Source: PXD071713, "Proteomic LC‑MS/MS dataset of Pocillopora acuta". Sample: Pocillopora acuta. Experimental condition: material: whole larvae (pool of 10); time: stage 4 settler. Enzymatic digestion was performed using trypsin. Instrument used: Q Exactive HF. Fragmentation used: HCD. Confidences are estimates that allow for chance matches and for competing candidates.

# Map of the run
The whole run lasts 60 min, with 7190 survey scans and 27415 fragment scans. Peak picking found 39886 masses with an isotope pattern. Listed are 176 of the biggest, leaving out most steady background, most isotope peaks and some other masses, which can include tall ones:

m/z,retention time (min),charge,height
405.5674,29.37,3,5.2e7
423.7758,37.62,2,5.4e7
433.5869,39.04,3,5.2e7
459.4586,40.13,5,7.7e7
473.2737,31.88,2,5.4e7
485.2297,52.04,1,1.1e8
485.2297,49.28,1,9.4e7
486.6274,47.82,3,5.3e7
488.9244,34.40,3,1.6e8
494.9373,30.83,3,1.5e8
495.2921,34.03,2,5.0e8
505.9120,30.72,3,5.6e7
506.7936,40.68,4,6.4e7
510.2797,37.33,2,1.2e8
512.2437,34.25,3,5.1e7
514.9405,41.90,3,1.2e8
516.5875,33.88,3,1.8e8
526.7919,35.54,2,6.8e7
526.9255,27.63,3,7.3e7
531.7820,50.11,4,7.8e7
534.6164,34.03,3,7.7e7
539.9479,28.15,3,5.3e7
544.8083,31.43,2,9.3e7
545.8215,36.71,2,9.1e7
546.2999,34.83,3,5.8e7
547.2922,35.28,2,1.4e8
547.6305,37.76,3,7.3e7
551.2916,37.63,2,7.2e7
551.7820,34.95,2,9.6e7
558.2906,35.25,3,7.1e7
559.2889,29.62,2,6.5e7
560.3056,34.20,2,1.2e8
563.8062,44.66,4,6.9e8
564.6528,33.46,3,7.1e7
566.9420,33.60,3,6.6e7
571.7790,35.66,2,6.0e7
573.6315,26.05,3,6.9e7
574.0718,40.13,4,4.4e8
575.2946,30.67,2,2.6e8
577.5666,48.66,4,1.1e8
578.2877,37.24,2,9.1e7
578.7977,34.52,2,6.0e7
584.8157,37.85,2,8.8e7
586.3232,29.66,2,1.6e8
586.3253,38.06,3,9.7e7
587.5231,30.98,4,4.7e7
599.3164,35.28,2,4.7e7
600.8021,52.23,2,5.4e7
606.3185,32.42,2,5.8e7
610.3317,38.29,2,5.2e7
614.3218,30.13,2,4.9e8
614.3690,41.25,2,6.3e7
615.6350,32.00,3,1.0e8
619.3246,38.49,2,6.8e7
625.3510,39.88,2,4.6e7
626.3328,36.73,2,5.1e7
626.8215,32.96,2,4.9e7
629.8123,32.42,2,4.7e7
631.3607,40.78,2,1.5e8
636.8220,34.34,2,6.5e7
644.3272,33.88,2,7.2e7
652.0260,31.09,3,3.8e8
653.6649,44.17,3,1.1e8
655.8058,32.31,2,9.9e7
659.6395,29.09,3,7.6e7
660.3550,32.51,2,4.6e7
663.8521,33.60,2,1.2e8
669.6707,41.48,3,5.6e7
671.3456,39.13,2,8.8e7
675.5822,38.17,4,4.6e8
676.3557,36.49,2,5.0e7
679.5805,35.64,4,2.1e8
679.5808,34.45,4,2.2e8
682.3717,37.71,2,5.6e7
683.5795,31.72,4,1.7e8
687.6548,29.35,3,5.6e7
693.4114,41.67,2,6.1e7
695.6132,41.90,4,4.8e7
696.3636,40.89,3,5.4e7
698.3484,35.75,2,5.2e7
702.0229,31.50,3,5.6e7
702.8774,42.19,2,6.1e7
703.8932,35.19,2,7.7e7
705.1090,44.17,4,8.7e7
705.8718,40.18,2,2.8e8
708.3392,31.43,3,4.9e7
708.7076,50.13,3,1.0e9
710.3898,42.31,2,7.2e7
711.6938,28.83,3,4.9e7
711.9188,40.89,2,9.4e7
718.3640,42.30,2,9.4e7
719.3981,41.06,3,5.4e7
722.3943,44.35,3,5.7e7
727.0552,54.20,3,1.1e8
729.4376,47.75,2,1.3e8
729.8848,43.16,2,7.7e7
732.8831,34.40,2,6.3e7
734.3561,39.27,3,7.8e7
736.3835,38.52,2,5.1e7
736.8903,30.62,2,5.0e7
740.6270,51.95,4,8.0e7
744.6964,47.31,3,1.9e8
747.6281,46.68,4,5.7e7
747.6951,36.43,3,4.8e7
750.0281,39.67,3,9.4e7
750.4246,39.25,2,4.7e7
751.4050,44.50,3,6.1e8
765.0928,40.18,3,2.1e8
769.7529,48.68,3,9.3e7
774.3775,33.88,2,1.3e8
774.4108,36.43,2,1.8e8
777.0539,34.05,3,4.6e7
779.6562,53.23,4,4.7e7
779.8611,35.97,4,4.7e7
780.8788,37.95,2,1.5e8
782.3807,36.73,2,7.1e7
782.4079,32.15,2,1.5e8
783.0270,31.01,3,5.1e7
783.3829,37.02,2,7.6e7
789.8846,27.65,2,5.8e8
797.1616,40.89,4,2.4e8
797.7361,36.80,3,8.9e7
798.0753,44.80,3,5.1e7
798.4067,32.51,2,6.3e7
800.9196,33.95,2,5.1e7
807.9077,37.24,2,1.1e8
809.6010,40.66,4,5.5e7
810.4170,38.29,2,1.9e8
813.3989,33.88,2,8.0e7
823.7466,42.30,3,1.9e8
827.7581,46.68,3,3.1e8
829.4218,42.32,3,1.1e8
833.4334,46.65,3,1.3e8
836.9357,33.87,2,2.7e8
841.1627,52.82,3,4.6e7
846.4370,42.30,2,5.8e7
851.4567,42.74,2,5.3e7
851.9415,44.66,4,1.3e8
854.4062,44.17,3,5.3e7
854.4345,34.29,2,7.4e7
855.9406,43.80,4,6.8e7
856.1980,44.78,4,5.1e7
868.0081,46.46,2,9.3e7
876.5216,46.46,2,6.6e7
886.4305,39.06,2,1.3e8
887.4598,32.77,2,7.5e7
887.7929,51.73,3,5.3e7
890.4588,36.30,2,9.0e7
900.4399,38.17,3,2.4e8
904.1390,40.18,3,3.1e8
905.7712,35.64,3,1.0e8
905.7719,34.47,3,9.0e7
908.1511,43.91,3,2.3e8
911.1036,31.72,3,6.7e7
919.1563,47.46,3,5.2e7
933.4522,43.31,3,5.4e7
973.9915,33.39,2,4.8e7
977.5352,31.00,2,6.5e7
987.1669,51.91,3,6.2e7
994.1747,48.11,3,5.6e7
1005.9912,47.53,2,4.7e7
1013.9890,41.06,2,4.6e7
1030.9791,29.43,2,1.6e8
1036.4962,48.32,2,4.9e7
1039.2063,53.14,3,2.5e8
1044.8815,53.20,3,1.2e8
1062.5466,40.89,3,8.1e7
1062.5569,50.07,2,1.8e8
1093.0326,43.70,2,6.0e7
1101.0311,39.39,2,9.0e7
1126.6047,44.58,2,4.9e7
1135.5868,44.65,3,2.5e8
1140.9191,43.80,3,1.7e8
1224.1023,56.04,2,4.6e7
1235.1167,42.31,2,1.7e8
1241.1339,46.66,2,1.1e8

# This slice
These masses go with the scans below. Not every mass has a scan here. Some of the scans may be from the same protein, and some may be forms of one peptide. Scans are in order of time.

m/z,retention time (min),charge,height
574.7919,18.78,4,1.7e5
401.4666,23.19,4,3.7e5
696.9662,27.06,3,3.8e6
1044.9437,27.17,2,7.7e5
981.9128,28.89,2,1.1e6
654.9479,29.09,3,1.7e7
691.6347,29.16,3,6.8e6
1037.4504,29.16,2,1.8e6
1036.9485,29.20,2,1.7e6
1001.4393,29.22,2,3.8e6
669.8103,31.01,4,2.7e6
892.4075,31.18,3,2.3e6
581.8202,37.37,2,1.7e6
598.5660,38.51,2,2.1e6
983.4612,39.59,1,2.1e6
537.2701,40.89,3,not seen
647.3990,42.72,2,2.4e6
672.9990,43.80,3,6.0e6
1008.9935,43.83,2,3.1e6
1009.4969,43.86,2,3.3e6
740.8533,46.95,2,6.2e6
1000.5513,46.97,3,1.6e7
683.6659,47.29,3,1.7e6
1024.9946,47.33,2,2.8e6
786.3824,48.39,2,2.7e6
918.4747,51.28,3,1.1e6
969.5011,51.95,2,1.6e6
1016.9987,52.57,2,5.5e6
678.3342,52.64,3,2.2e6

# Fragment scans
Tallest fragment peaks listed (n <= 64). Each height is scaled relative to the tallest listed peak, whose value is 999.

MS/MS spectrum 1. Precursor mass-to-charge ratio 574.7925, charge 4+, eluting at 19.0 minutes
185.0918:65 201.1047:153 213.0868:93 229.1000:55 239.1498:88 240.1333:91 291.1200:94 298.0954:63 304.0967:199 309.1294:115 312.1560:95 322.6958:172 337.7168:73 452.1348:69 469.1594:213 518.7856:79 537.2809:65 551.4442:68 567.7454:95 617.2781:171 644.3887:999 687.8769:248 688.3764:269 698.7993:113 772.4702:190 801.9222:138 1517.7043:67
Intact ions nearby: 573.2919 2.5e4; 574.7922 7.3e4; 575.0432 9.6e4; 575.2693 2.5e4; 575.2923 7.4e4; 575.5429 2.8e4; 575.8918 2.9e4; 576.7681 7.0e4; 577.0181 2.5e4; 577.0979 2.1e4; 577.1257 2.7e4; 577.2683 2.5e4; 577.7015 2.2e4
Interpreted peaks:
644.3887 y5
688.3764 y11 2+ 13C
687.8769 y11 2+
469.1594 b4
772.4702 y6
322.6958 y5 2+
617.2781 b11 2+
201.1047 int PM-CO
801.9222 y13 2+
309.1294 b3
698.7993 b12 2+
567.7454 b10 2+
312.1560 int PDV
291.1200 b3-H2O
213.0868 int PD
452.1348 b4-NH3
185.0918 int PD-CO
298.0954 int HC(+57.02)
229.1000 int PM
Call: GNHC(+57.02)PKPMPDVYQKPFRPK (high)

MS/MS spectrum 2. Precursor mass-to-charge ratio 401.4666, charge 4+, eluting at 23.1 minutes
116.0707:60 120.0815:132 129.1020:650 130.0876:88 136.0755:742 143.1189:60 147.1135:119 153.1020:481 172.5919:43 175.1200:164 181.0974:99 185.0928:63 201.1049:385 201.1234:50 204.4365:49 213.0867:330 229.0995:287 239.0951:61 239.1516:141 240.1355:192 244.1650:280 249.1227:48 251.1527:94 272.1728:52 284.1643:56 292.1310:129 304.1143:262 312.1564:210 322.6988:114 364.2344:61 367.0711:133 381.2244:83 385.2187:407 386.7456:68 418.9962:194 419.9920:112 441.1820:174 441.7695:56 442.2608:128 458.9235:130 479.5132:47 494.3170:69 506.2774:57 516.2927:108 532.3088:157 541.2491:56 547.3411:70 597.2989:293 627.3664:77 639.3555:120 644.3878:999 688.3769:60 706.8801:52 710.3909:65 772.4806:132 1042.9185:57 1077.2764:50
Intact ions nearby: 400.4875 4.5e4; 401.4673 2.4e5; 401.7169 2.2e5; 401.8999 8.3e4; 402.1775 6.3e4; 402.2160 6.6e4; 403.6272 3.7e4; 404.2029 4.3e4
Compared with scan 1, the neutral mass is about 693.30 Da lighter. Shared peaks include scan 1's y5, y5 2+ and y6.
Interpreted peaks:
644.3878 y5
136.0755 imm(Y)
129.1020 y1-H2O
201.1049 a2
213.0867 int PD
229.0995 b2
244.1650 y2
312.1564 int PDV
441.1820 b4
532.3088 y8 2+
120.0815 imm(F)
772.4806 y6
458.9235 y11 3+
292.1310 int YQ
442.2608 y7-NH3 2+
639.3555 y10 2+
147.1135 y1
322.6988 y5 2+
130.0876 y1-NH3
627.3664 y5-NH3
547.3411 y4
386.7456 y6 2+
185.0928 int PD-CO
Call: PMPDVYQKPFRPK (high)

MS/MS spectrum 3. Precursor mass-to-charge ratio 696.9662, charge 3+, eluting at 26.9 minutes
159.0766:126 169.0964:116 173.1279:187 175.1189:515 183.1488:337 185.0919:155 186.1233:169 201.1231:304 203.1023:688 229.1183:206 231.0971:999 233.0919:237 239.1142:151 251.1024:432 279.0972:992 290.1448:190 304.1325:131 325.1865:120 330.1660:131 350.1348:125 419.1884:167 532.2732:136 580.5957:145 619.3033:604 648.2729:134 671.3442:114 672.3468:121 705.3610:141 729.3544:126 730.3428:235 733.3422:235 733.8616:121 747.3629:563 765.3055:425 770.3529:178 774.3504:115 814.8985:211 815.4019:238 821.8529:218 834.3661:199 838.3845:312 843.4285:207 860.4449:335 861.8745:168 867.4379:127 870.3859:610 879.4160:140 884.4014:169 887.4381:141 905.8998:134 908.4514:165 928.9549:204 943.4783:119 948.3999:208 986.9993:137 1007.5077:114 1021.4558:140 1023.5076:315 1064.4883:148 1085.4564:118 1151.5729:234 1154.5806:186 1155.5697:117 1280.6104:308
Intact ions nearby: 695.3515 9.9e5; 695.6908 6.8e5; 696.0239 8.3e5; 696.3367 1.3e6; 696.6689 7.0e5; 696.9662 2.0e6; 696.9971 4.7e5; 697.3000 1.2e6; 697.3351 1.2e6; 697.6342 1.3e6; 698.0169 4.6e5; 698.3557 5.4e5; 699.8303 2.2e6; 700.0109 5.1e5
Interpreted peaks:
279.0972 b2
870.3859 y13 2+
175.1189 y1
251.1024 a2
765.3055 y11 2+
838.3845 y13-CH4SO 2+
821.8529 y12 2+
948.3999 y6
834.3661 y5
884.4014 y6-CH4SO
861.8745 y13-NH3 2+
1021.4558 y7-CH4SO
648.2729 y4
905.8998 y14 2+
350.1348 b3
325.1865 int PIN
1085.4564 y7
Call: YDAPINENSHNWYM(+15.99)YR (high)

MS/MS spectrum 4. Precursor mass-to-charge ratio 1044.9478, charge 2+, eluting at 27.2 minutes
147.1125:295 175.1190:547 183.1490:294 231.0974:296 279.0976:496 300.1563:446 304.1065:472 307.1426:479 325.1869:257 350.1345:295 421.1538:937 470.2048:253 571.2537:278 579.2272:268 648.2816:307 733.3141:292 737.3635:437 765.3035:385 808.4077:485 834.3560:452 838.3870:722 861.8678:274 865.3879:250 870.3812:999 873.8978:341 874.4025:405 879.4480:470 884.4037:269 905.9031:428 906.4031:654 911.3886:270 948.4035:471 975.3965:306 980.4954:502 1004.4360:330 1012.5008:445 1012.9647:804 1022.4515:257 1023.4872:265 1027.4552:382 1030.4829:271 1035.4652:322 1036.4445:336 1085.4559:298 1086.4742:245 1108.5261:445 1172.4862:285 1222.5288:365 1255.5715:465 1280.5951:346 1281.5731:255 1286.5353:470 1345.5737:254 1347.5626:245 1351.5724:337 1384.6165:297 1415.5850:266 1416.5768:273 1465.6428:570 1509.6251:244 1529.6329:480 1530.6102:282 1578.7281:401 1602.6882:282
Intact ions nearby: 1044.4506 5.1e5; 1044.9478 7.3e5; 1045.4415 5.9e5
The same neutral mass as scan 3, in a different charge state and at about the same time. Recurring here: that scan's y1, y4, y5, y6, y7, y11 2+, y13 2+ and y14 2+.
Interpreted peaks:
870.3812 y13 2+
838.3870 y13-CH4SO 2+
906.4031 y14 2+ 13C
175.1190 y1
279.0976 b2
1529.6329 y11
948.4035 y6
1286.5353 y9
834.3560 y5
905.9031 y14 2+
874.4025 y14-CH4SO 2+ 13C
765.3035 y11 2+
873.8978 y14-CH4SO 2+
1036.4445 parent-NH3 2+
1004.4360 b9
648.2816 y4
1085.4559 y7
350.1345 b3
733.3141 y11-CH4SO 2+
1172.4862 y8
571.2537 b10 2+
861.8678 y13-NH3 2+
1416.5768 y10 13C
884.4037 y6-CH4SO
1415.5850 y10
325.1869 int PIN
Call: YDAPINENSHNWYM(+15.99)YR (high)

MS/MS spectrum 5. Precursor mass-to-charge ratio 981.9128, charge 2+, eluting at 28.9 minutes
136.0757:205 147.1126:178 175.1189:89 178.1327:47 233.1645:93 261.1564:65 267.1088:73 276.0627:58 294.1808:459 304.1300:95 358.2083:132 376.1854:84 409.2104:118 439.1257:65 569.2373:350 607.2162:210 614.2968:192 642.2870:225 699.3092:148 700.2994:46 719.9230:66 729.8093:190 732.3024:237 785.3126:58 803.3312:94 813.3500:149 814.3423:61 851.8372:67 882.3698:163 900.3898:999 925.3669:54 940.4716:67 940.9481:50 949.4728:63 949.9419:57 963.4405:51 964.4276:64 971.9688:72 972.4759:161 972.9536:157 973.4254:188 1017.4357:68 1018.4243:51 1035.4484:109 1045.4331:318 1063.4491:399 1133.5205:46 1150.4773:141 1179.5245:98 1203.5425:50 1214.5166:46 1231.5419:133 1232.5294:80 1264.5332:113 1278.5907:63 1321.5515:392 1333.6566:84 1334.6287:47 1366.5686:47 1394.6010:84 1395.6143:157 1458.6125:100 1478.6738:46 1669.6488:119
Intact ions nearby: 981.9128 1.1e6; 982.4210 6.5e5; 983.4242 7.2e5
Interpreted peaks:
900.3898 b8
294.1808 y2
1063.4491 b9
1321.5515 y11
569.2373 y4
1045.4331 b9-H2O
732.3024 y5
642.2870 b5
607.2162 int PAYC(+57.02)D
136.0757 imm(Y)
614.2968 a5
729.8093 y12 2+
147.1126 y1
882.3698 b8-H2O
813.3500 b7
699.3092 b6
1150.4773 y9
1231.5419 b11
1669.6488 b14
409.2104 y3
1264.5332 y10
1035.4484 a9
1458.6125 y12
803.3312 y6
233.1645 a2
376.1854 b3
1394.6010 b12
267.1088 int EH
851.8372 y14 2+
439.1257 int YC(+57.02)D
261.1564 b2
276.0627 int C(+57.02)D
785.3126 y13-H2O 2+
925.3669 y15 2+
1203.5425 a11
1214.5166 b11-NH3
Call: LFDEHGNSYPAYC(+57.02)DFK (fairly high)

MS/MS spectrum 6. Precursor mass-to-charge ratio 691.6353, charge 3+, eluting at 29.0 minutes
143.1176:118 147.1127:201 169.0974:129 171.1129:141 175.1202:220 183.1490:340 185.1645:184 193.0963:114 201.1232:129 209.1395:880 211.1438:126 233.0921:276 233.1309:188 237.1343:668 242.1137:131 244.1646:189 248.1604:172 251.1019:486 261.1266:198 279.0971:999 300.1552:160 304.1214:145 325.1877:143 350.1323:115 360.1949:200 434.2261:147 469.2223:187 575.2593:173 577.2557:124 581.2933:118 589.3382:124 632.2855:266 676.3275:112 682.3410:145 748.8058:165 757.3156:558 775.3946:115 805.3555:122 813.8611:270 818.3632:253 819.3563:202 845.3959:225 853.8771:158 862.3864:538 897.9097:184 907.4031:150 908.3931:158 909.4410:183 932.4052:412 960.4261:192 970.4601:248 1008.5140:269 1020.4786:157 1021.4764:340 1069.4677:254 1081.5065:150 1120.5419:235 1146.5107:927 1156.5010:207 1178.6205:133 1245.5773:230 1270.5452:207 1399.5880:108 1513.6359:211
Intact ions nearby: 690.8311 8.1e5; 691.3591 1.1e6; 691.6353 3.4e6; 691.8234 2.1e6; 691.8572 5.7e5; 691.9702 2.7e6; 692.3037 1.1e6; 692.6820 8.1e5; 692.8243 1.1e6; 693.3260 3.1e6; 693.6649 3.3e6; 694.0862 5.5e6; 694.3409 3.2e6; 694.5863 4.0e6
Relative to scan 3, this peptide measures about 15.99 Da lighter. Recurring here: that scan's b2, b3 and y1. Shifted by that mass, divided by the ion's charge: scan 3's y4 to 632.2855, y5 to 818.3632, y6 to 932.4052, y7 to 1069.4677, y11 2+ to 757.3156.
Interpreted peaks:
279.0971 b2
757.3156 y11 2+
862.3864 y13 2+
251.1019 a2
932.4052 y6
813.8611 y12 2+
632.2855 y4
1069.4677 y7
818.3632 y5
175.1202 y1
1513.6359 y11
1156.5010 y8
1270.5452 y9
469.2223 y3
897.9097 y14 2+
575.2593 y13 3+
748.8058 y11-NH3 2+
853.8771 y13-NH3 2+
325.1877 int PIN
805.3555 y12-NH3 2+
350.1323 b3
1399.5880 y10
Call: YDAPINENSHNWYMYR (high)

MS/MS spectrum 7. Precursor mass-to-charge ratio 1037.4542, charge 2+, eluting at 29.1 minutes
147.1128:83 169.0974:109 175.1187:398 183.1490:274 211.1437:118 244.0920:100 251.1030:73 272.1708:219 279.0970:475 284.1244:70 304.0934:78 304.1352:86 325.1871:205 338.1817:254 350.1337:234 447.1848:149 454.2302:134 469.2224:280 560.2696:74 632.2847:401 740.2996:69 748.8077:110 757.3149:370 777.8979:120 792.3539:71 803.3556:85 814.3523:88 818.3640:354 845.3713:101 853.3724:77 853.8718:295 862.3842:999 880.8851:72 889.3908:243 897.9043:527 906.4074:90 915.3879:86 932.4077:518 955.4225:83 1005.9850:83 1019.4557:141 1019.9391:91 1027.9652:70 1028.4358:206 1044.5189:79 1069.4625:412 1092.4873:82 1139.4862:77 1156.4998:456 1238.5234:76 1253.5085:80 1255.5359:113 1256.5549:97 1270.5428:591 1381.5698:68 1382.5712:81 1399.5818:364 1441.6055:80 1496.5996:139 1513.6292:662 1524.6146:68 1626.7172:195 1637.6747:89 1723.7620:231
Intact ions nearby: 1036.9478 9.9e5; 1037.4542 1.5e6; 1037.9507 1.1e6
Interpreted peaks:
862.3842 y13 2+
1513.6292 y11
1270.5428 y9
897.9043 y14 2+
932.4077 y6
279.0970 b2
1156.4998 y8
1069.4625 y7
632.2847 y4
175.1187 y1
757.3149 y11 2+
1399.5818 y10
818.3640 y5
853.8718 y13-NH3 2+
469.2224 y3
183.1490 int PI-CO
338.1817 y2
889.3908 y14-NH3 2+
350.1337 b3
1723.7620 y13
1028.4358 parent-NH3 2+
325.1871 int PIN
1626.7172 y12
447.1848 b4
1496.5996 y11-NH3
454.2302 int PINE
211.1437 int PI
1255.5359 b11
748.8077 y11-NH3 2+
169.0974 int AP
244.0920 int NE
915.3879 y6-NH3
803.3556 b7
955.4225 y15 2+
1382.5712 y10-H2O 13C
1253.5085 y9-NH3
1441.6055 b12
853.3724 y13-H2O 2+
560.2696 b5
251.1030 a2
284.1244 int DAP
1381.5698 y10-H2O
Call: YDAPINENSHNWYMYR at M+1 (high)

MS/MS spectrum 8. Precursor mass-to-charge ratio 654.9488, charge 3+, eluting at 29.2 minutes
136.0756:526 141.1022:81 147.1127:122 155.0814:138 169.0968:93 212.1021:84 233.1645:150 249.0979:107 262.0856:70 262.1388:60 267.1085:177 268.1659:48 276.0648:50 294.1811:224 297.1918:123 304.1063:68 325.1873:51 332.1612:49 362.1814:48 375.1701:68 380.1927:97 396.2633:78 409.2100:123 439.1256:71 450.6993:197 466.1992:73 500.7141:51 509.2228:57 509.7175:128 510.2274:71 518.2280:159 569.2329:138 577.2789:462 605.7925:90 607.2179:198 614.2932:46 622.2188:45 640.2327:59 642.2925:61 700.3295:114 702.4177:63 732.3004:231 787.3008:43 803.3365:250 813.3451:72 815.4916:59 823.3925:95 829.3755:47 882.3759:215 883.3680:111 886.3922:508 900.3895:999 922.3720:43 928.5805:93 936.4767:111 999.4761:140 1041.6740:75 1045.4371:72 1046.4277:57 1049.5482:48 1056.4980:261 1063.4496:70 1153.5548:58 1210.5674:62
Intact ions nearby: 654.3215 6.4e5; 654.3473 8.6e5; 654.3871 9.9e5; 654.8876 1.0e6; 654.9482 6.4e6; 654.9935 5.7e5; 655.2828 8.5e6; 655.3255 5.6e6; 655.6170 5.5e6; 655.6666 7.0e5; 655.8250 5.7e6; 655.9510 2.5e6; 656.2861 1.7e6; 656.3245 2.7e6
Same neutral mass as scan 5, at another charge and at about the same time. Recurring here: that scan's b8, b9, y1, y2, y3, y4, y5 and y6.
Interpreted peaks:
900.3895 b8
136.0756 imm(Y)
803.3365 y6
732.3004 y5
294.1811 y2
882.3759 b8-H2O
607.2179 int PAYC(+57.02)D
450.6993 b8 2+
267.1085 int EH
233.1645 a2
569.2329 y4
409.2100 y3
147.1127 y1
883.3680 b8-NH3
249.0979 int EH-H2O
169.0968 int PA
141.1022 int PA-CO
813.3451 b7
1045.4371 b9-H2O
439.1256 int YC(+57.02)D
1063.4496 b9
642.2925 b5
1046.4277 b9-NH3
276.0648 int C(+57.02)D
332.1612 int YPA
614.2932 a5
Call: LFDEHGNSYPAYC(+57.02)DFK (high)
Another precursor seems to contribute: VGPGLGEYQFDK, 2+, precursor 655.32. Ions: y2 262.1388, y5 700.3295, y6 829.3755, y7 886.3922, y8 999.4761, y9 1056.4980, y10 1153.5548, y11 1210.5674

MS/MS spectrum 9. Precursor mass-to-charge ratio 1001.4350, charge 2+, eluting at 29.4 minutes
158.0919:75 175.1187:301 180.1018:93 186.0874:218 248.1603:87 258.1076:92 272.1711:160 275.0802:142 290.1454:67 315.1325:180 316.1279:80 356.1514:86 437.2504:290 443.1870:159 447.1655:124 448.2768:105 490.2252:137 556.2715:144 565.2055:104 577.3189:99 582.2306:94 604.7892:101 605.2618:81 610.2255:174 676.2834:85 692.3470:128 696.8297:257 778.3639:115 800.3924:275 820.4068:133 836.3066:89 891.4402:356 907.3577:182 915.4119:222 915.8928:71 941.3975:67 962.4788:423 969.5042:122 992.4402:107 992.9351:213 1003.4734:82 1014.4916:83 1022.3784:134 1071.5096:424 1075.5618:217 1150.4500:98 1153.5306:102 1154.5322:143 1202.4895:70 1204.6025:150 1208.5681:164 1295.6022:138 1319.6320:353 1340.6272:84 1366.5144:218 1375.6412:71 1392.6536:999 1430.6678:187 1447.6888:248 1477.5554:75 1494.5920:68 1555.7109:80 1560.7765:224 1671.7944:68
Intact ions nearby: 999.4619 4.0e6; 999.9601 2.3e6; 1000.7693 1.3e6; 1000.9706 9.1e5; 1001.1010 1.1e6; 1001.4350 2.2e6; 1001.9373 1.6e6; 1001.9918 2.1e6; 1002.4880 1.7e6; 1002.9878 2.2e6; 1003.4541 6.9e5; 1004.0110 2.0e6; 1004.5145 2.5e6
Interpreted peaks:
1392.6536 y12
1071.5096 y9
175.1187 y1
437.2504 y3
800.3924 y6
696.8297 y12 2+
915.4119 y7
992.9351 parent-NH3 2+
610.2255 b5
1208.5681 y10
275.0802 int C(+57.02)N
1295.6022 y11
447.1655 b4
778.3639 y13 2+
992.4402 parent-H2O 2+
604.7892 y10 2+
582.2306 a5
1014.4916 y8
1555.7109 y13
158.0919 y1-NH3
1202.4895 b11
Call: ATC(+57.02)NYPSHGVDFTDYVR (fairly high)
Another precursor seems to contribute: NAEQLQDELAAQDESITK, 2+, precursor 1001.97. Ions: b2 186.0874, y2 248.1603, b3 315.1325, b4 443.1870, y4 448.2768, b5 556.2715, y5 577.3189, y6 692.3470, y7 820.4068, y8 891.4402, y9 962.4788, y10 1075.5618, y11 1204.6025, y12 1319.6320, y13 1447.6888, y14 1560.7765

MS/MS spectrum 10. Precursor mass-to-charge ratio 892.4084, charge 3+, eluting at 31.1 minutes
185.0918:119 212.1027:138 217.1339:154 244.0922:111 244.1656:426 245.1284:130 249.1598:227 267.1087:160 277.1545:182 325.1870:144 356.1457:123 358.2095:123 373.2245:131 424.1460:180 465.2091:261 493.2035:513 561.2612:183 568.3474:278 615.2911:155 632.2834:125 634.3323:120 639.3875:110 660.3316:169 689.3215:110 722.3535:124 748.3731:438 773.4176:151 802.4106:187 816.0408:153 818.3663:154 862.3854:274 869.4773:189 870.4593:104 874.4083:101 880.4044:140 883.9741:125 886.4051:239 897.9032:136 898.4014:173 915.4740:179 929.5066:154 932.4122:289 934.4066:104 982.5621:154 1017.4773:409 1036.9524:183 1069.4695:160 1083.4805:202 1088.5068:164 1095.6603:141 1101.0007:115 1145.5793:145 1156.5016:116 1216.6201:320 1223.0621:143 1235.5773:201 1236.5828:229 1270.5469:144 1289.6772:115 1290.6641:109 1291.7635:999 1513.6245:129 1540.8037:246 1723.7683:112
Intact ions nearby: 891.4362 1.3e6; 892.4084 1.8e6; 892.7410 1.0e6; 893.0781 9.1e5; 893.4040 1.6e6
Interpreted peaks:
748.3731 b6-NH3
932.4122 y6
862.3854 y13 2+
886.4051 parent-NH3 3+
1036.9524 y16 2+
898.4014 y14 2+ 13C
1069.4695 y7
818.3663 y5
325.1870 int PIN
1270.5469 y9
1223.0621 y19 2+
212.1027 b2-H2O
897.9032 y14 2+
373.2245 int PFK
1513.6245 y11
632.2834 y4
722.3535 int PFKYDA
1156.5016 y8
1101.0007 y17 2+
1723.7683 y13
Call: QTPFKYDAPINENSHNWYMYR at M+1 (high)

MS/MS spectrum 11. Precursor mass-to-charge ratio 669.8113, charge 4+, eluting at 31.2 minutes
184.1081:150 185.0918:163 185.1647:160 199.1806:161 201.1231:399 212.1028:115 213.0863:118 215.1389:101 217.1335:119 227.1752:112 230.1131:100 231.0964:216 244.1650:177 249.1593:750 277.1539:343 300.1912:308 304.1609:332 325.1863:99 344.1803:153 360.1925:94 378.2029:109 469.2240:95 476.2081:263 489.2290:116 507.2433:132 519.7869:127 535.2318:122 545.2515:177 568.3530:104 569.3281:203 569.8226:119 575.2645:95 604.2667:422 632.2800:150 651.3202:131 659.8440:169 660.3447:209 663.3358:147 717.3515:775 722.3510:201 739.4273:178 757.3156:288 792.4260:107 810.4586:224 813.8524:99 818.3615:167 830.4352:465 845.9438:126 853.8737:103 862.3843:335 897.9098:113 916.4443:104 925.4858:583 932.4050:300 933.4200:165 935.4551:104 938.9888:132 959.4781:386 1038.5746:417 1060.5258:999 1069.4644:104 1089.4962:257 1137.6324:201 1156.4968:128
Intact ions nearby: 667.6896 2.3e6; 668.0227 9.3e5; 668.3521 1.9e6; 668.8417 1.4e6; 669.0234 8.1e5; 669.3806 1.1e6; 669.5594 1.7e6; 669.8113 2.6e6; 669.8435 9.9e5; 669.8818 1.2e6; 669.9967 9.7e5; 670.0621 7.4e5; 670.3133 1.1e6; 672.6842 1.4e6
Interpreted peaks:
862.3843 y13 2+
932.4050 y6
757.3156 y11 2+
818.3615 y5
632.2800 y4
1156.4968 y8
535.2318 y7 2+
213.0863 b2-NH3
212.1028 b2-H2O
897.9098 y14 2+
1069.4644 y7
853.8737 y13-NH3 2+
230.1131 b2
813.8524 y12 2+
575.2645 y13 3+
469.2240 y3
Call: QTPFKYDAPINENSHNWYMYR at M+2 (high)

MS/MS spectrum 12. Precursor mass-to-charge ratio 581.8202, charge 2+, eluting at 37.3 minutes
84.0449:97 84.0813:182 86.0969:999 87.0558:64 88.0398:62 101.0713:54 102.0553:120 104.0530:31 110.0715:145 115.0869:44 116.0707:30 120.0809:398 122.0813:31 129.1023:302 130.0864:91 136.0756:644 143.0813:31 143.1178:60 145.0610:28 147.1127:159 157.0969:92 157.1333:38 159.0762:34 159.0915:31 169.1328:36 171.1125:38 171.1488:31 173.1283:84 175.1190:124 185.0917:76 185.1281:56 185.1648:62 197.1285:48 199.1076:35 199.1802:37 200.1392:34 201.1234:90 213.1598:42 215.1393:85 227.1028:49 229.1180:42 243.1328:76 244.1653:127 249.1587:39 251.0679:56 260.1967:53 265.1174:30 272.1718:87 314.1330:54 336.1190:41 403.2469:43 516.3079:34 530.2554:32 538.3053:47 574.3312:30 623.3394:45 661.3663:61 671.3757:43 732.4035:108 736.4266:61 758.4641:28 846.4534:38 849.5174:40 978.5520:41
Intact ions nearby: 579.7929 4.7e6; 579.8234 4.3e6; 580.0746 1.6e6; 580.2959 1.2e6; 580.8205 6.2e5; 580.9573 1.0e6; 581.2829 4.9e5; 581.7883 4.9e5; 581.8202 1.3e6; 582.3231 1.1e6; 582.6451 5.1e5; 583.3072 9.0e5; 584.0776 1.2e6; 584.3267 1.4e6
Interpreted peaks:
86.0969 imm(L/I)
136.0756 imm(Y)
129.1023 y1-H2O
84.0813 imm(K-NH3)
147.1127 y1
102.0553 imm(E)
84.0449 imm(E-H2O)
157.0969 a2
130.0864 y1-NH3
215.1393 int EL-CO
243.1328 int EL
185.0917 b2
736.4266 y6
185.1281 int LA
314.1330 b3
260.1967 y2
227.1028 int PE
538.3053 y9 2+
623.3394 y5
978.5520 y8
157.1333 int LA-CO
199.1076 int PE-CO
Call: SPELLAEYLK (high)

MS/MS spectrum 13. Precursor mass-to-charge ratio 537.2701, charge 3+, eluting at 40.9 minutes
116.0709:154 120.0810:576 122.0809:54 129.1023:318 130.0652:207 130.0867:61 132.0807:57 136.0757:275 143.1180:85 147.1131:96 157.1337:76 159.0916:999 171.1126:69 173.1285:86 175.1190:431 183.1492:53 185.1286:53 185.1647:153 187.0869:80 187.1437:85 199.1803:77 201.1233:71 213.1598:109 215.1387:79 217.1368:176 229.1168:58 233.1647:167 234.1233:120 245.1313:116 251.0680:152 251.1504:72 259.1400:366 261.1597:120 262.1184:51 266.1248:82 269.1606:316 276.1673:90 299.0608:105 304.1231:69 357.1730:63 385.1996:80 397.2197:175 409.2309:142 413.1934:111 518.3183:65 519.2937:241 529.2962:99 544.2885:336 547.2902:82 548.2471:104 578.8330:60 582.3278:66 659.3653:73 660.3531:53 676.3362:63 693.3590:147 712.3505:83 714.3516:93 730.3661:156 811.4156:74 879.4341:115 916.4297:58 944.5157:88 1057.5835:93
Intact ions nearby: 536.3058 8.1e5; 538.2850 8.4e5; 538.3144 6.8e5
Interpreted peaks:
159.0916 imm(W)
120.0810 imm(F)
259.1400 b2-NH3
544.2885 y5
269.1606 y2
397.2197 y4
730.3661 y6
693.3590 b6
879.4341 b7
413.1934 int FGAH
276.1673 b2
547.2902 b5-H2O
266.1248 int GAH
251.1504 y2-H2O
676.3362 b6-NH3
Call: KFSTTQWWFGAHL at M+1 (high)

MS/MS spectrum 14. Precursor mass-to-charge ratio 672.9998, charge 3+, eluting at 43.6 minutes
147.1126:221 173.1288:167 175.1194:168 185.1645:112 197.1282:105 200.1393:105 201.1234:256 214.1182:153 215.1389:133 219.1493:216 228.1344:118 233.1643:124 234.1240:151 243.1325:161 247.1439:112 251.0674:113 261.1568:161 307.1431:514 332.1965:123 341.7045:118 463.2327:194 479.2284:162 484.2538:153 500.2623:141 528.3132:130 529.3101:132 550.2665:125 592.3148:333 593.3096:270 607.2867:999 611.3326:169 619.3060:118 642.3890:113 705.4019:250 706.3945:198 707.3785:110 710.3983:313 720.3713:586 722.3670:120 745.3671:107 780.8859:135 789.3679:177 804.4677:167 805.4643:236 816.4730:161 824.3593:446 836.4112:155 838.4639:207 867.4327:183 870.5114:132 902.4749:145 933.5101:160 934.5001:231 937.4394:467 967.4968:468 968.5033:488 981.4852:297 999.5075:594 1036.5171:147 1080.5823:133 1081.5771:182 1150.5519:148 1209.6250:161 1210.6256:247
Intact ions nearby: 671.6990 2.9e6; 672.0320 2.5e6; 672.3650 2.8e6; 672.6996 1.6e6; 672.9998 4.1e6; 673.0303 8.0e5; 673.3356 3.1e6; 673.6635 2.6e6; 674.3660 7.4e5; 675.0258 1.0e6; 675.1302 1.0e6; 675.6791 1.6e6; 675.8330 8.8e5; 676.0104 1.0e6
Interpreted peaks:
607.2867 y6
720.3713 y7
307.1431 y2
937.4394 b8
824.3593 b7
981.4852 y9
147.1126 y1
463.2327 y4
867.4327 y8
1150.5519 b10
1036.5171 b9
550.2665 y5
Call: GNFKDFDIVNFLGSGVC(+57.02)K (high)
Another precursor seems to contribute: FVIHNVQELEVLLM(+15.99)ANK, 3+, precursor 671.70. Ions: b2 247.1439, y2 261.1568, y4 479.2284, y5 592.3148, b5 611.3326, b6 710.3983, y7 804.4677, y8 933.5101, b8 967.4968, b9 1080.5823, b10 1209.6250

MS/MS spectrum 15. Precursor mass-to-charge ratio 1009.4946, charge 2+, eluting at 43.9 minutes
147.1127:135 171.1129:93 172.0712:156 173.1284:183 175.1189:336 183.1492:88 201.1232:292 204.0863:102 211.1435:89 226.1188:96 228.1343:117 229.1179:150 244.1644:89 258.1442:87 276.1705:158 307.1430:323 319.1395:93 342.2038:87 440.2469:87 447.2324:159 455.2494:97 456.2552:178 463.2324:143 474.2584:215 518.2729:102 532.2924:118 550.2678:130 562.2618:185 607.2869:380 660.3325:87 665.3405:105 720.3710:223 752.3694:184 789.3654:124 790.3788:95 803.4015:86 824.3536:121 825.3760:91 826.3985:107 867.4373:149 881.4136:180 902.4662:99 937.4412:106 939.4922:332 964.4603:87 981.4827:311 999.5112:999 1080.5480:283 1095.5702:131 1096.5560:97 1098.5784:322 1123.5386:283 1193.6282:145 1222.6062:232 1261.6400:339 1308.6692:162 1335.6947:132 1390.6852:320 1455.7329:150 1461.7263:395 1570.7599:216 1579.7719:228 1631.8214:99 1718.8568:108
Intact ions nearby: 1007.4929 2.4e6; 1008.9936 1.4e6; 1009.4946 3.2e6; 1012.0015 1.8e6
Interpreted peaks:
607.2869 y6
307.1430 y2
981.4827 y9
1080.5480 y10
720.3710 y7
1570.7599 y14
562.2618 b5
1308.6692 y12
447.2324 b4
172.0712 b2
1455.7329 y13
867.4373 y8
1193.6282 y11
463.2324 y4
147.1127 y1
550.2678 y5
824.3536 b7
937.4412 b8
319.1395 b3
258.1442 int LGS
964.4603 y9-NH3
Call: GNFKDFDIVNFLGSGVC(+57.02)K at M+1 (high)

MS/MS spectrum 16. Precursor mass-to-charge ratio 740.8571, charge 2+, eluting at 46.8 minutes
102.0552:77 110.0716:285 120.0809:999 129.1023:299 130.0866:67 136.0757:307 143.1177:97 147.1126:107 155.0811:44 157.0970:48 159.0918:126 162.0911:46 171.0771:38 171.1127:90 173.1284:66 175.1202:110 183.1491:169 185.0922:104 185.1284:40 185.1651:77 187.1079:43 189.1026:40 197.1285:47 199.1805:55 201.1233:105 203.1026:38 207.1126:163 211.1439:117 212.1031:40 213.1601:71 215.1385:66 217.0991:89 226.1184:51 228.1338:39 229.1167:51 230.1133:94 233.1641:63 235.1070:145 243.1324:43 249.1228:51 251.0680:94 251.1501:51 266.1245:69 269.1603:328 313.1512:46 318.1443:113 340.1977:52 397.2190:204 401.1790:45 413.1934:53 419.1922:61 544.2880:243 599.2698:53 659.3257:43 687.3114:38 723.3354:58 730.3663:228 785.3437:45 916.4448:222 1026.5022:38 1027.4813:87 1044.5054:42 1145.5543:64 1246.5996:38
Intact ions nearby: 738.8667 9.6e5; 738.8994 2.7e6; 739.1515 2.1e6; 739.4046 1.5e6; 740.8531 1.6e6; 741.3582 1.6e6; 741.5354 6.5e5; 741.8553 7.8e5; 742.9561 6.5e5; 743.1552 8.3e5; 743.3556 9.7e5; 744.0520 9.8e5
Interpreted peaks:
120.0809 imm(F)
269.1603 y2
110.0716 imm(H)
544.2880 y5
730.3663 y6
916.4448 y7
397.2190 y4
207.1126 a2
235.1070 b2
159.0918 imm(W)
318.1443 b3-H2O
185.0922 int TT-H2O
230.1133 int TQ
217.0991 b2-H2O
1027.4813 y8-NH3
266.1245 int GAH
1145.5543 y9
419.1922 b4-H2O
413.1934 int FGAH
340.1977 y3
251.1501 y2-H2O
1044.5054 y8
212.1031 int TQ-H2O
1246.5996 y10
203.1026 int TT
Call: FSTTQWWFGAHL (high)

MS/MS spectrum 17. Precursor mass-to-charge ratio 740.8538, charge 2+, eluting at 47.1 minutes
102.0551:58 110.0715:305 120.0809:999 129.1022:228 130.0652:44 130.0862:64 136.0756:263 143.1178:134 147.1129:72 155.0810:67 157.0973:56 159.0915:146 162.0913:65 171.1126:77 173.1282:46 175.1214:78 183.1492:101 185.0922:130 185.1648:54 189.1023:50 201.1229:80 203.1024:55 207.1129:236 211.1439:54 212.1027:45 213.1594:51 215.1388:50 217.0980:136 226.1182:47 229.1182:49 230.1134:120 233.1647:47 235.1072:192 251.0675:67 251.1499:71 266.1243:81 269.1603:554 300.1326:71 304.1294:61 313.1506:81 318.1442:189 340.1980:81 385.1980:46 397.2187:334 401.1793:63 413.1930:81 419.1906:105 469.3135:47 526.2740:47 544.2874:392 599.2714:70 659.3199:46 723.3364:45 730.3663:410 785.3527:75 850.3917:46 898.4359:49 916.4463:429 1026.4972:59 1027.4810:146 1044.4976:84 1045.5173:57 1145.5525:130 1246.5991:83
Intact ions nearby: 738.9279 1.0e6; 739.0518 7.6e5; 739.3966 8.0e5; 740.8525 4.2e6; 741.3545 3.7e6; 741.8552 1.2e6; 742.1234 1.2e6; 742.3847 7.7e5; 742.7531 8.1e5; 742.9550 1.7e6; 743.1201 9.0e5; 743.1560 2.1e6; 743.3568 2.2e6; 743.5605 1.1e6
Same precursor as scan 16 and at about the same time. Recurring here: scan 16's y3, y4, y5, y6, y7, y8, y9 and y10.
Interpreted peaks:
120.0809 imm(F)
269.1603 y2
916.4463 y7
730.3663 y6
544.2874 y5
397.2187 y4
110.0715 imm(H)
207.1129 a2
235.1072 b2
318.1442 b3-H2O
159.0915 imm(W)
1027.4810 y8-NH3
217.0980 b2-H2O
185.0922 int TT-H2O
1145.5525 y9
230.1134 int TQ
419.1906 b4-H2O
1044.4976 y8
1246.5991 y10
266.1243 int GAH
340.1980 y3
413.1930 int FGAH
251.1499 y2-H2O
203.1024 int TT
212.1027 int TQ-H2O
Call: FSTTQWWFGAHL (high)

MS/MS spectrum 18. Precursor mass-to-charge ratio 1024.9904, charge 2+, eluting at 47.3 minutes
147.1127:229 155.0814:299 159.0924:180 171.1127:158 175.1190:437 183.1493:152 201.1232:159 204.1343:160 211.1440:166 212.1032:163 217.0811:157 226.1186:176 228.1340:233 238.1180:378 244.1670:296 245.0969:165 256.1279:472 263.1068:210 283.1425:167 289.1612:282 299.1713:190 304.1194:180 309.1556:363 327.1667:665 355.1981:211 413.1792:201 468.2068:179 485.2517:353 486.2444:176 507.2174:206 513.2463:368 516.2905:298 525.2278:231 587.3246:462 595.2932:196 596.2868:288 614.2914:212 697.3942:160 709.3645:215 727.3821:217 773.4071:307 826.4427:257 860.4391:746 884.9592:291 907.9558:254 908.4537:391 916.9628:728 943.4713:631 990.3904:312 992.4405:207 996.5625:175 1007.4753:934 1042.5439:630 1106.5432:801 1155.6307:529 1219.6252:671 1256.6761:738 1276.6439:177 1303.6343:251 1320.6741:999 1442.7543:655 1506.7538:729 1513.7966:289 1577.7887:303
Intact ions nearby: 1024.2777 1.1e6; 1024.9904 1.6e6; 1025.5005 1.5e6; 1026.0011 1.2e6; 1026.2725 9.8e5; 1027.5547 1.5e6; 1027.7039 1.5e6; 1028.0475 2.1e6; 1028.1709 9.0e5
Interpreted peaks:
1320.6741 y11
1007.4753 y8
1106.5432 y9
860.4391 y7
1256.6761 y11-CH4SO
1506.7538 y12
916.9628 y16 2+
1219.6252 y10
327.1667 int PGTA
1442.7543 y12-CH4SO
943.4713 y8-CH4SO
1042.5439 y9-CH4SO
1155.6307 y10-CH4SO
256.1279 int PGT
587.3246 y5
175.1190 y1
908.4537 y16-NH3 2+
238.1180 int PGT-H2O
513.2463 int PGTAW
485.2517 int WANI
773.4071 y6
1577.7887 y13
155.0814 int PG
516.2905 y4
884.9592 y16-CH4SO 2+
1513.7966 y13-CH4SO
289.1612 y2
907.9558 y16-H2O 2+
228.1340 int NI
525.2278 b6-H2O
614.2914 int PGTAWT
299.1713 int ANI
159.0924 imm(W)
217.0811 b2
Call: SEPGTAWTLVM(+15.99)SWANINR (fairly high)

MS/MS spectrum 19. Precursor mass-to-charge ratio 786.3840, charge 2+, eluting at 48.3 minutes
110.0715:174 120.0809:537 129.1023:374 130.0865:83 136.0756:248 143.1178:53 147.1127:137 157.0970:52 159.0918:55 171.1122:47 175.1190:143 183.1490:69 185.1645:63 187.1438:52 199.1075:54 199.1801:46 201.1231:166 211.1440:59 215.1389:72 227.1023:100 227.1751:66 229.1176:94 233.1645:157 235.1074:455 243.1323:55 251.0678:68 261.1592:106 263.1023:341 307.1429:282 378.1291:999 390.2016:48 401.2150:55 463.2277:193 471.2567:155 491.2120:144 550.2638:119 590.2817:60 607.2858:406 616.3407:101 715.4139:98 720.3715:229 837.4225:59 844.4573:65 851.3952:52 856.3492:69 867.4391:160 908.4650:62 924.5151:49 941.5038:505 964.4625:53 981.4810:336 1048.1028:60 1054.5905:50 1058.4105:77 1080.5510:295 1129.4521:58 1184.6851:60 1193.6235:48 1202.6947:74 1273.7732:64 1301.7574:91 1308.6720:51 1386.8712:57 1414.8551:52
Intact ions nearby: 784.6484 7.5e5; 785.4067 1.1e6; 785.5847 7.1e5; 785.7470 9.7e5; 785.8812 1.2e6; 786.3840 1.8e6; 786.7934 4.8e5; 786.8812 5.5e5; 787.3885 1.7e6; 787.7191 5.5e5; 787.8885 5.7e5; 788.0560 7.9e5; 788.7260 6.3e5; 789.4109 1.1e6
Interpreted peaks:
378.1291 b3
120.0809 imm(F)
235.1074 a2
607.2858 y6
129.1023 y1-H2O
263.1023 b2
981.4810 y9
1080.5510 y10
307.1429 y2
720.3715 y7
463.2277 y4
201.1231 int DI-CO
867.4391 y8
233.1645 int FL-CO
491.2120 b4
147.1127 y1
550.2638 y5
261.1592 int FL
229.1176 int DI
130.0865 y1-NH3
590.2817 b5
143.1178 int LG-CO
157.0970 int GV
851.3952 b7
1308.6720 y12
1193.6235 y11
171.1122 int LG
Call: DFDIVNFLGSGVC(+57.02)K at M+1 (high)

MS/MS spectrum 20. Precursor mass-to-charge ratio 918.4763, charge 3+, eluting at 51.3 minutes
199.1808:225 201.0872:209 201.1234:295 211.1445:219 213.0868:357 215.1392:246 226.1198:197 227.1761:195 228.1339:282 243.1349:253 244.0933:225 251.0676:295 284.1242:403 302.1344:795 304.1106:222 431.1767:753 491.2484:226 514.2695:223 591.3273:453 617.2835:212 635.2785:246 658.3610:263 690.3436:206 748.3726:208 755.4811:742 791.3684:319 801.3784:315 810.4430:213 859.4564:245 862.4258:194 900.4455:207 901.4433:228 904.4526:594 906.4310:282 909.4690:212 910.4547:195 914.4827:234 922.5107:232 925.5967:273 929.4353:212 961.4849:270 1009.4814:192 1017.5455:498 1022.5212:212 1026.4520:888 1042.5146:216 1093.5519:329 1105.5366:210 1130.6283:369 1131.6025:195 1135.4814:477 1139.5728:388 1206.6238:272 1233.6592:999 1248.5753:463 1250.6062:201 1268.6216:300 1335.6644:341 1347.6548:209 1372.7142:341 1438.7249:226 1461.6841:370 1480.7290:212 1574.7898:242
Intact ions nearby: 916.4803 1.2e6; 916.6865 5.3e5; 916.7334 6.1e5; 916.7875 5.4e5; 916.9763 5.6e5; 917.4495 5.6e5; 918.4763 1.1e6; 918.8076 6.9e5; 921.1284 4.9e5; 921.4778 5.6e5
Interpreted peaks:
904.4526 b8
1017.5455 b9
1139.5728 y9
1130.6283 b10
1372.7142 b13
791.3684 b7
801.3784 y6
1268.6216 y10
658.3610 b12 2+
1438.7249 y12
244.0933 int ADG
929.4353 y7
1250.6062 y10-H2O
Call: RADGLDYILLNAGLELPQFNYTEK (fairly high)

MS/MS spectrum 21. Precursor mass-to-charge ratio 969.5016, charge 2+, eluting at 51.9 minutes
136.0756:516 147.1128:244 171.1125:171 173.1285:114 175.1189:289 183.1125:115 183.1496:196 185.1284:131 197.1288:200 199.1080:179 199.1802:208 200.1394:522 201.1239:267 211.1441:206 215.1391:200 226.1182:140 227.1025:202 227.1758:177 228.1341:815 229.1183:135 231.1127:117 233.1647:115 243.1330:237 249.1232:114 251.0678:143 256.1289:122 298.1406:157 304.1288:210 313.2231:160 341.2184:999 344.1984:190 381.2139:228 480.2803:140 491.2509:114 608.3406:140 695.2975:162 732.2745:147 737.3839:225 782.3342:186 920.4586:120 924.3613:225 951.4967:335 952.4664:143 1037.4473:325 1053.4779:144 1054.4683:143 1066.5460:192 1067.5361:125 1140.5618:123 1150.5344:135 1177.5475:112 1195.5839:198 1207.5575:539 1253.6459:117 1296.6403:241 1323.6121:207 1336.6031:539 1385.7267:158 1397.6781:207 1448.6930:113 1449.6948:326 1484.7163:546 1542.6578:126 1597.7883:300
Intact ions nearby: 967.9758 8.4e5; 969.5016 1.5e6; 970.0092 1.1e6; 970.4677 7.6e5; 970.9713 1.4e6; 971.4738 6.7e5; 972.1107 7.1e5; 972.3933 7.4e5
Interpreted peaks:
341.2184 b3
228.1341 b2
1484.7163 y13
200.1394 a2
1597.7883 y14
147.1128 y1
1296.6403 y11
381.2139 y3
737.3839 y6
1397.6781 y12
1195.5839 y10
1066.5460 y9
313.2231 a3
480.2803 y4
608.3406 y5
Call: NLLLSTTEDTIEQVFSK (fairly high)
Another precursor seems to contribute: FTLEIEGLINDFDEER, 2+, precursor 970.48. Ions: y1 175.1189, b2 249.1232, b4 491.2509, y5 695.2975, y8 1037.4473, y9 1150.5344, y10 1207.5575, y11 1336.6031, y12 1449.6948

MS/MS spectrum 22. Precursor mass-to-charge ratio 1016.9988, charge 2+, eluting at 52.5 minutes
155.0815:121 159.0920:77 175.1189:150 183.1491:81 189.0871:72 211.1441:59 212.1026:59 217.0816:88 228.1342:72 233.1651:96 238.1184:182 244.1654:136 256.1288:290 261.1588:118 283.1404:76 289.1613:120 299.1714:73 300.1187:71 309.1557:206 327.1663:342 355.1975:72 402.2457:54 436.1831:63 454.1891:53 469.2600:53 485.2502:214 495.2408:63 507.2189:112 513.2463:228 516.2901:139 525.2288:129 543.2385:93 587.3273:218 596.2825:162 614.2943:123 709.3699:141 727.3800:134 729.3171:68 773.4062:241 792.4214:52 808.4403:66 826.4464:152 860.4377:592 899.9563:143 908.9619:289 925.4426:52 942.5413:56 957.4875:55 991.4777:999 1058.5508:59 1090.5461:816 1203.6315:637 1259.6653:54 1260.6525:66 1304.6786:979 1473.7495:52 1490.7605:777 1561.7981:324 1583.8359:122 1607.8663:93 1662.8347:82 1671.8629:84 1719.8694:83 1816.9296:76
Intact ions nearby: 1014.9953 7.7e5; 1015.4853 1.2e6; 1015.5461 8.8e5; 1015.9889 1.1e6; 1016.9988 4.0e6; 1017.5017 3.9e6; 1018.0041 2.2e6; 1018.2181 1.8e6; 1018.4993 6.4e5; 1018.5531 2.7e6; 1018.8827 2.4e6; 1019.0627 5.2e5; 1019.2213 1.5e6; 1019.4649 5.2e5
Against scan 18, this peptide measures about 15.98 Da lighter. Shared peaks include scan 18's b2, y1, y2, y4, y5, y6 and y7. Moved by the same mass: that scan's y8 to 991.4777, y9 to 1090.5461, y10 to 1203.6315, y11 to 1304.6786, y12 to 1490.7605.
Interpreted peaks:
991.4777 y8
1304.6786 y11
1090.5461 y9
1490.7605 y12
1203.6315 y10
860.4377 y7
327.1663 int PGTA
1561.7981 y13
256.1288 int PGT
908.9619 y16 2+
773.4062 y6
513.2463 int PGTAW
587.3273 y5
485.2502 int WANI
238.1184 int PGT-H2O
175.1189 y1
899.9563 y16-H2O 2+
516.2901 y4
525.2288 b6-H2O
614.2943 int PGTAWT
155.0815 int PG
289.1613 y2
543.2385 b6
217.0816 b2
1719.8694 y15
1662.8347 y14
159.0920 imm(W)
1816.9296 y16
299.1714 int ANI
189.0871 a2
228.1342 int NI
729.3171 b7
402.2457 y3
454.1891 b5-H2O
925.4426 b9-H2O
Call: SEPGTAWTLVMSWANINR (high)

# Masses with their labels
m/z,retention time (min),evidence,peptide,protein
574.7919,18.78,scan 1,GNHC(+57.02)PKPMPDVYQKPFRPK,Fibrinogen C-terminal domain-containing protein (A0A3M6TLC2)
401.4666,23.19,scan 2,PMPDVYQKPFRPK,Fibrinogen C-terminal domain-containing protein (A0A3M6TLC2)
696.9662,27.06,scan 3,YDAPINENSHNWYM(+15.99)YR,Fibrinogen C-terminal domain-containing protein (A0A3M6TLC2)
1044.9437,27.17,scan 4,YDAPINENSHNWYM(+15.99)YR,Fibrinogen C-terminal domain-containing protein (A0A3M6TLC2)
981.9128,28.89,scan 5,LFDEHGNSYPAYC(+57.02)DFK,Fibrinogen C-terminal domain-containing protein (A0A3M6TLC2)
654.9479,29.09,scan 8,LFDEHGNSYPAYC(+57.02)DFK,Fibrinogen C-terminal domain-containing protein (A0A3M6TLC2)
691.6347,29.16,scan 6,YDAPINENSHNWYMYR,Fibrinogen C-terminal domain-containing protein (A0A3M6TLC2)
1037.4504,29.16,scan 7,YDAPINENSHNWYMYR at M+1,Fibrinogen C-terminal domain-containing protein (A0A3M6TLC2)
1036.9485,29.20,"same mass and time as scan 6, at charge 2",YDAPINENSHNWYMYR,Fibrinogen C-terminal domain-containing protein (A0A3M6TLC2)
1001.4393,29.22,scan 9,ATC(+57.02)NYPSHGVDFTDYVR,Fibrinogen C-terminal domain-containing protein (A0A3M6TLC2)
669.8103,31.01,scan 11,QTPFKYDAPINENSHNWYMYR at M+2,Fibrinogen C-terminal domain-containing protein (A0A3M6TLC2)
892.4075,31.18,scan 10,QTPFKYDAPINENSHNWYMYR at M+1,Fibrinogen C-terminal domain-containing protein (A0A3M6TLC2)
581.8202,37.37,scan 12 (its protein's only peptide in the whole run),SPELLAEYLK,Fucosyltransferase (A0A3M6TNZ7) (rests on one peptide)
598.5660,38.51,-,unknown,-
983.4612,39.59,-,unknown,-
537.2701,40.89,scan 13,KFSTTQWWFGAHL at M+1,Fibrinogen C-terminal domain-containing protein (A0A3M6TLC2)
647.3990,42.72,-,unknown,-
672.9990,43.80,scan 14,GNFKDFDIVNFLGSGVC(+57.02)K,Fibrinogen C-terminal domain-containing protein (A0A3M6TLC2)
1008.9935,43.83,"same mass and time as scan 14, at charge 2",GNFKDFDIVNFLGSGVC(+57.02)K,Fibrinogen C-terminal domain-containing protein (A0A3M6TLC2)
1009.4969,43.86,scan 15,GNFKDFDIVNFLGSGVC(+57.02)K at M+1,Fibrinogen C-terminal domain-containing protein (A0A3M6TLC2)
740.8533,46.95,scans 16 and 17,FSTTQWWFGAHL,Fibrinogen C-terminal domain-containing protein (A0A3M6TLC2)
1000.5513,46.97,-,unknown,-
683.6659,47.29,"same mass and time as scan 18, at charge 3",SEPGTAWTLVM(+15.99)SWANINR,Fibrinogen C-terminal domain-containing protein (A0A3M6TLC2)
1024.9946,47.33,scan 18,SEPGTAWTLVM(+15.99)SWANINR,Fibrinogen C-terminal domain-containing protein (A0A3M6TLC2)
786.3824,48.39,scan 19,DFDIVNFLGSGVC(+57.02)K at M+1,Fibrinogen C-terminal domain-containing protein (A0A3M6TLC2)
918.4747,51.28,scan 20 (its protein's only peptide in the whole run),RADGLDYILLNAGLELPQFNYTEK,Uncharacterized protein (A0A3M6TI00) (rests on one peptide)
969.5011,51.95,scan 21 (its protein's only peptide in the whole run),NLLLSTTEDTIEQVFSK,RNA-binding protein 46 (A0A3M6TDL5) (rests on one peptide)
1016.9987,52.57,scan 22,SEPGTAWTLVMSWANINR,Fibrinogen C-terminal domain-containing protein (A0A3M6TLC2)
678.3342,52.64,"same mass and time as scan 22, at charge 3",SEPGTAWTLVMSWANINR,Fibrinogen C-terminal domain-containing protein (A0A3M6TLC2)

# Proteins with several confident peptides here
- Scans 1, 2, 3, 4, 5, 6, 7, 8, 9, 10, 11, 13, 14, 15, 16, 17, 18, 19 and 22: 11 peptides of Fibrinogen C-terminal domain-containing protein (pdam_00023544, A0A3M6TLC2, Pocillopora damicornis). These scans cover residues 35-53, 71-104, 111-131, 149-183 and 251-263 of its 263 residues.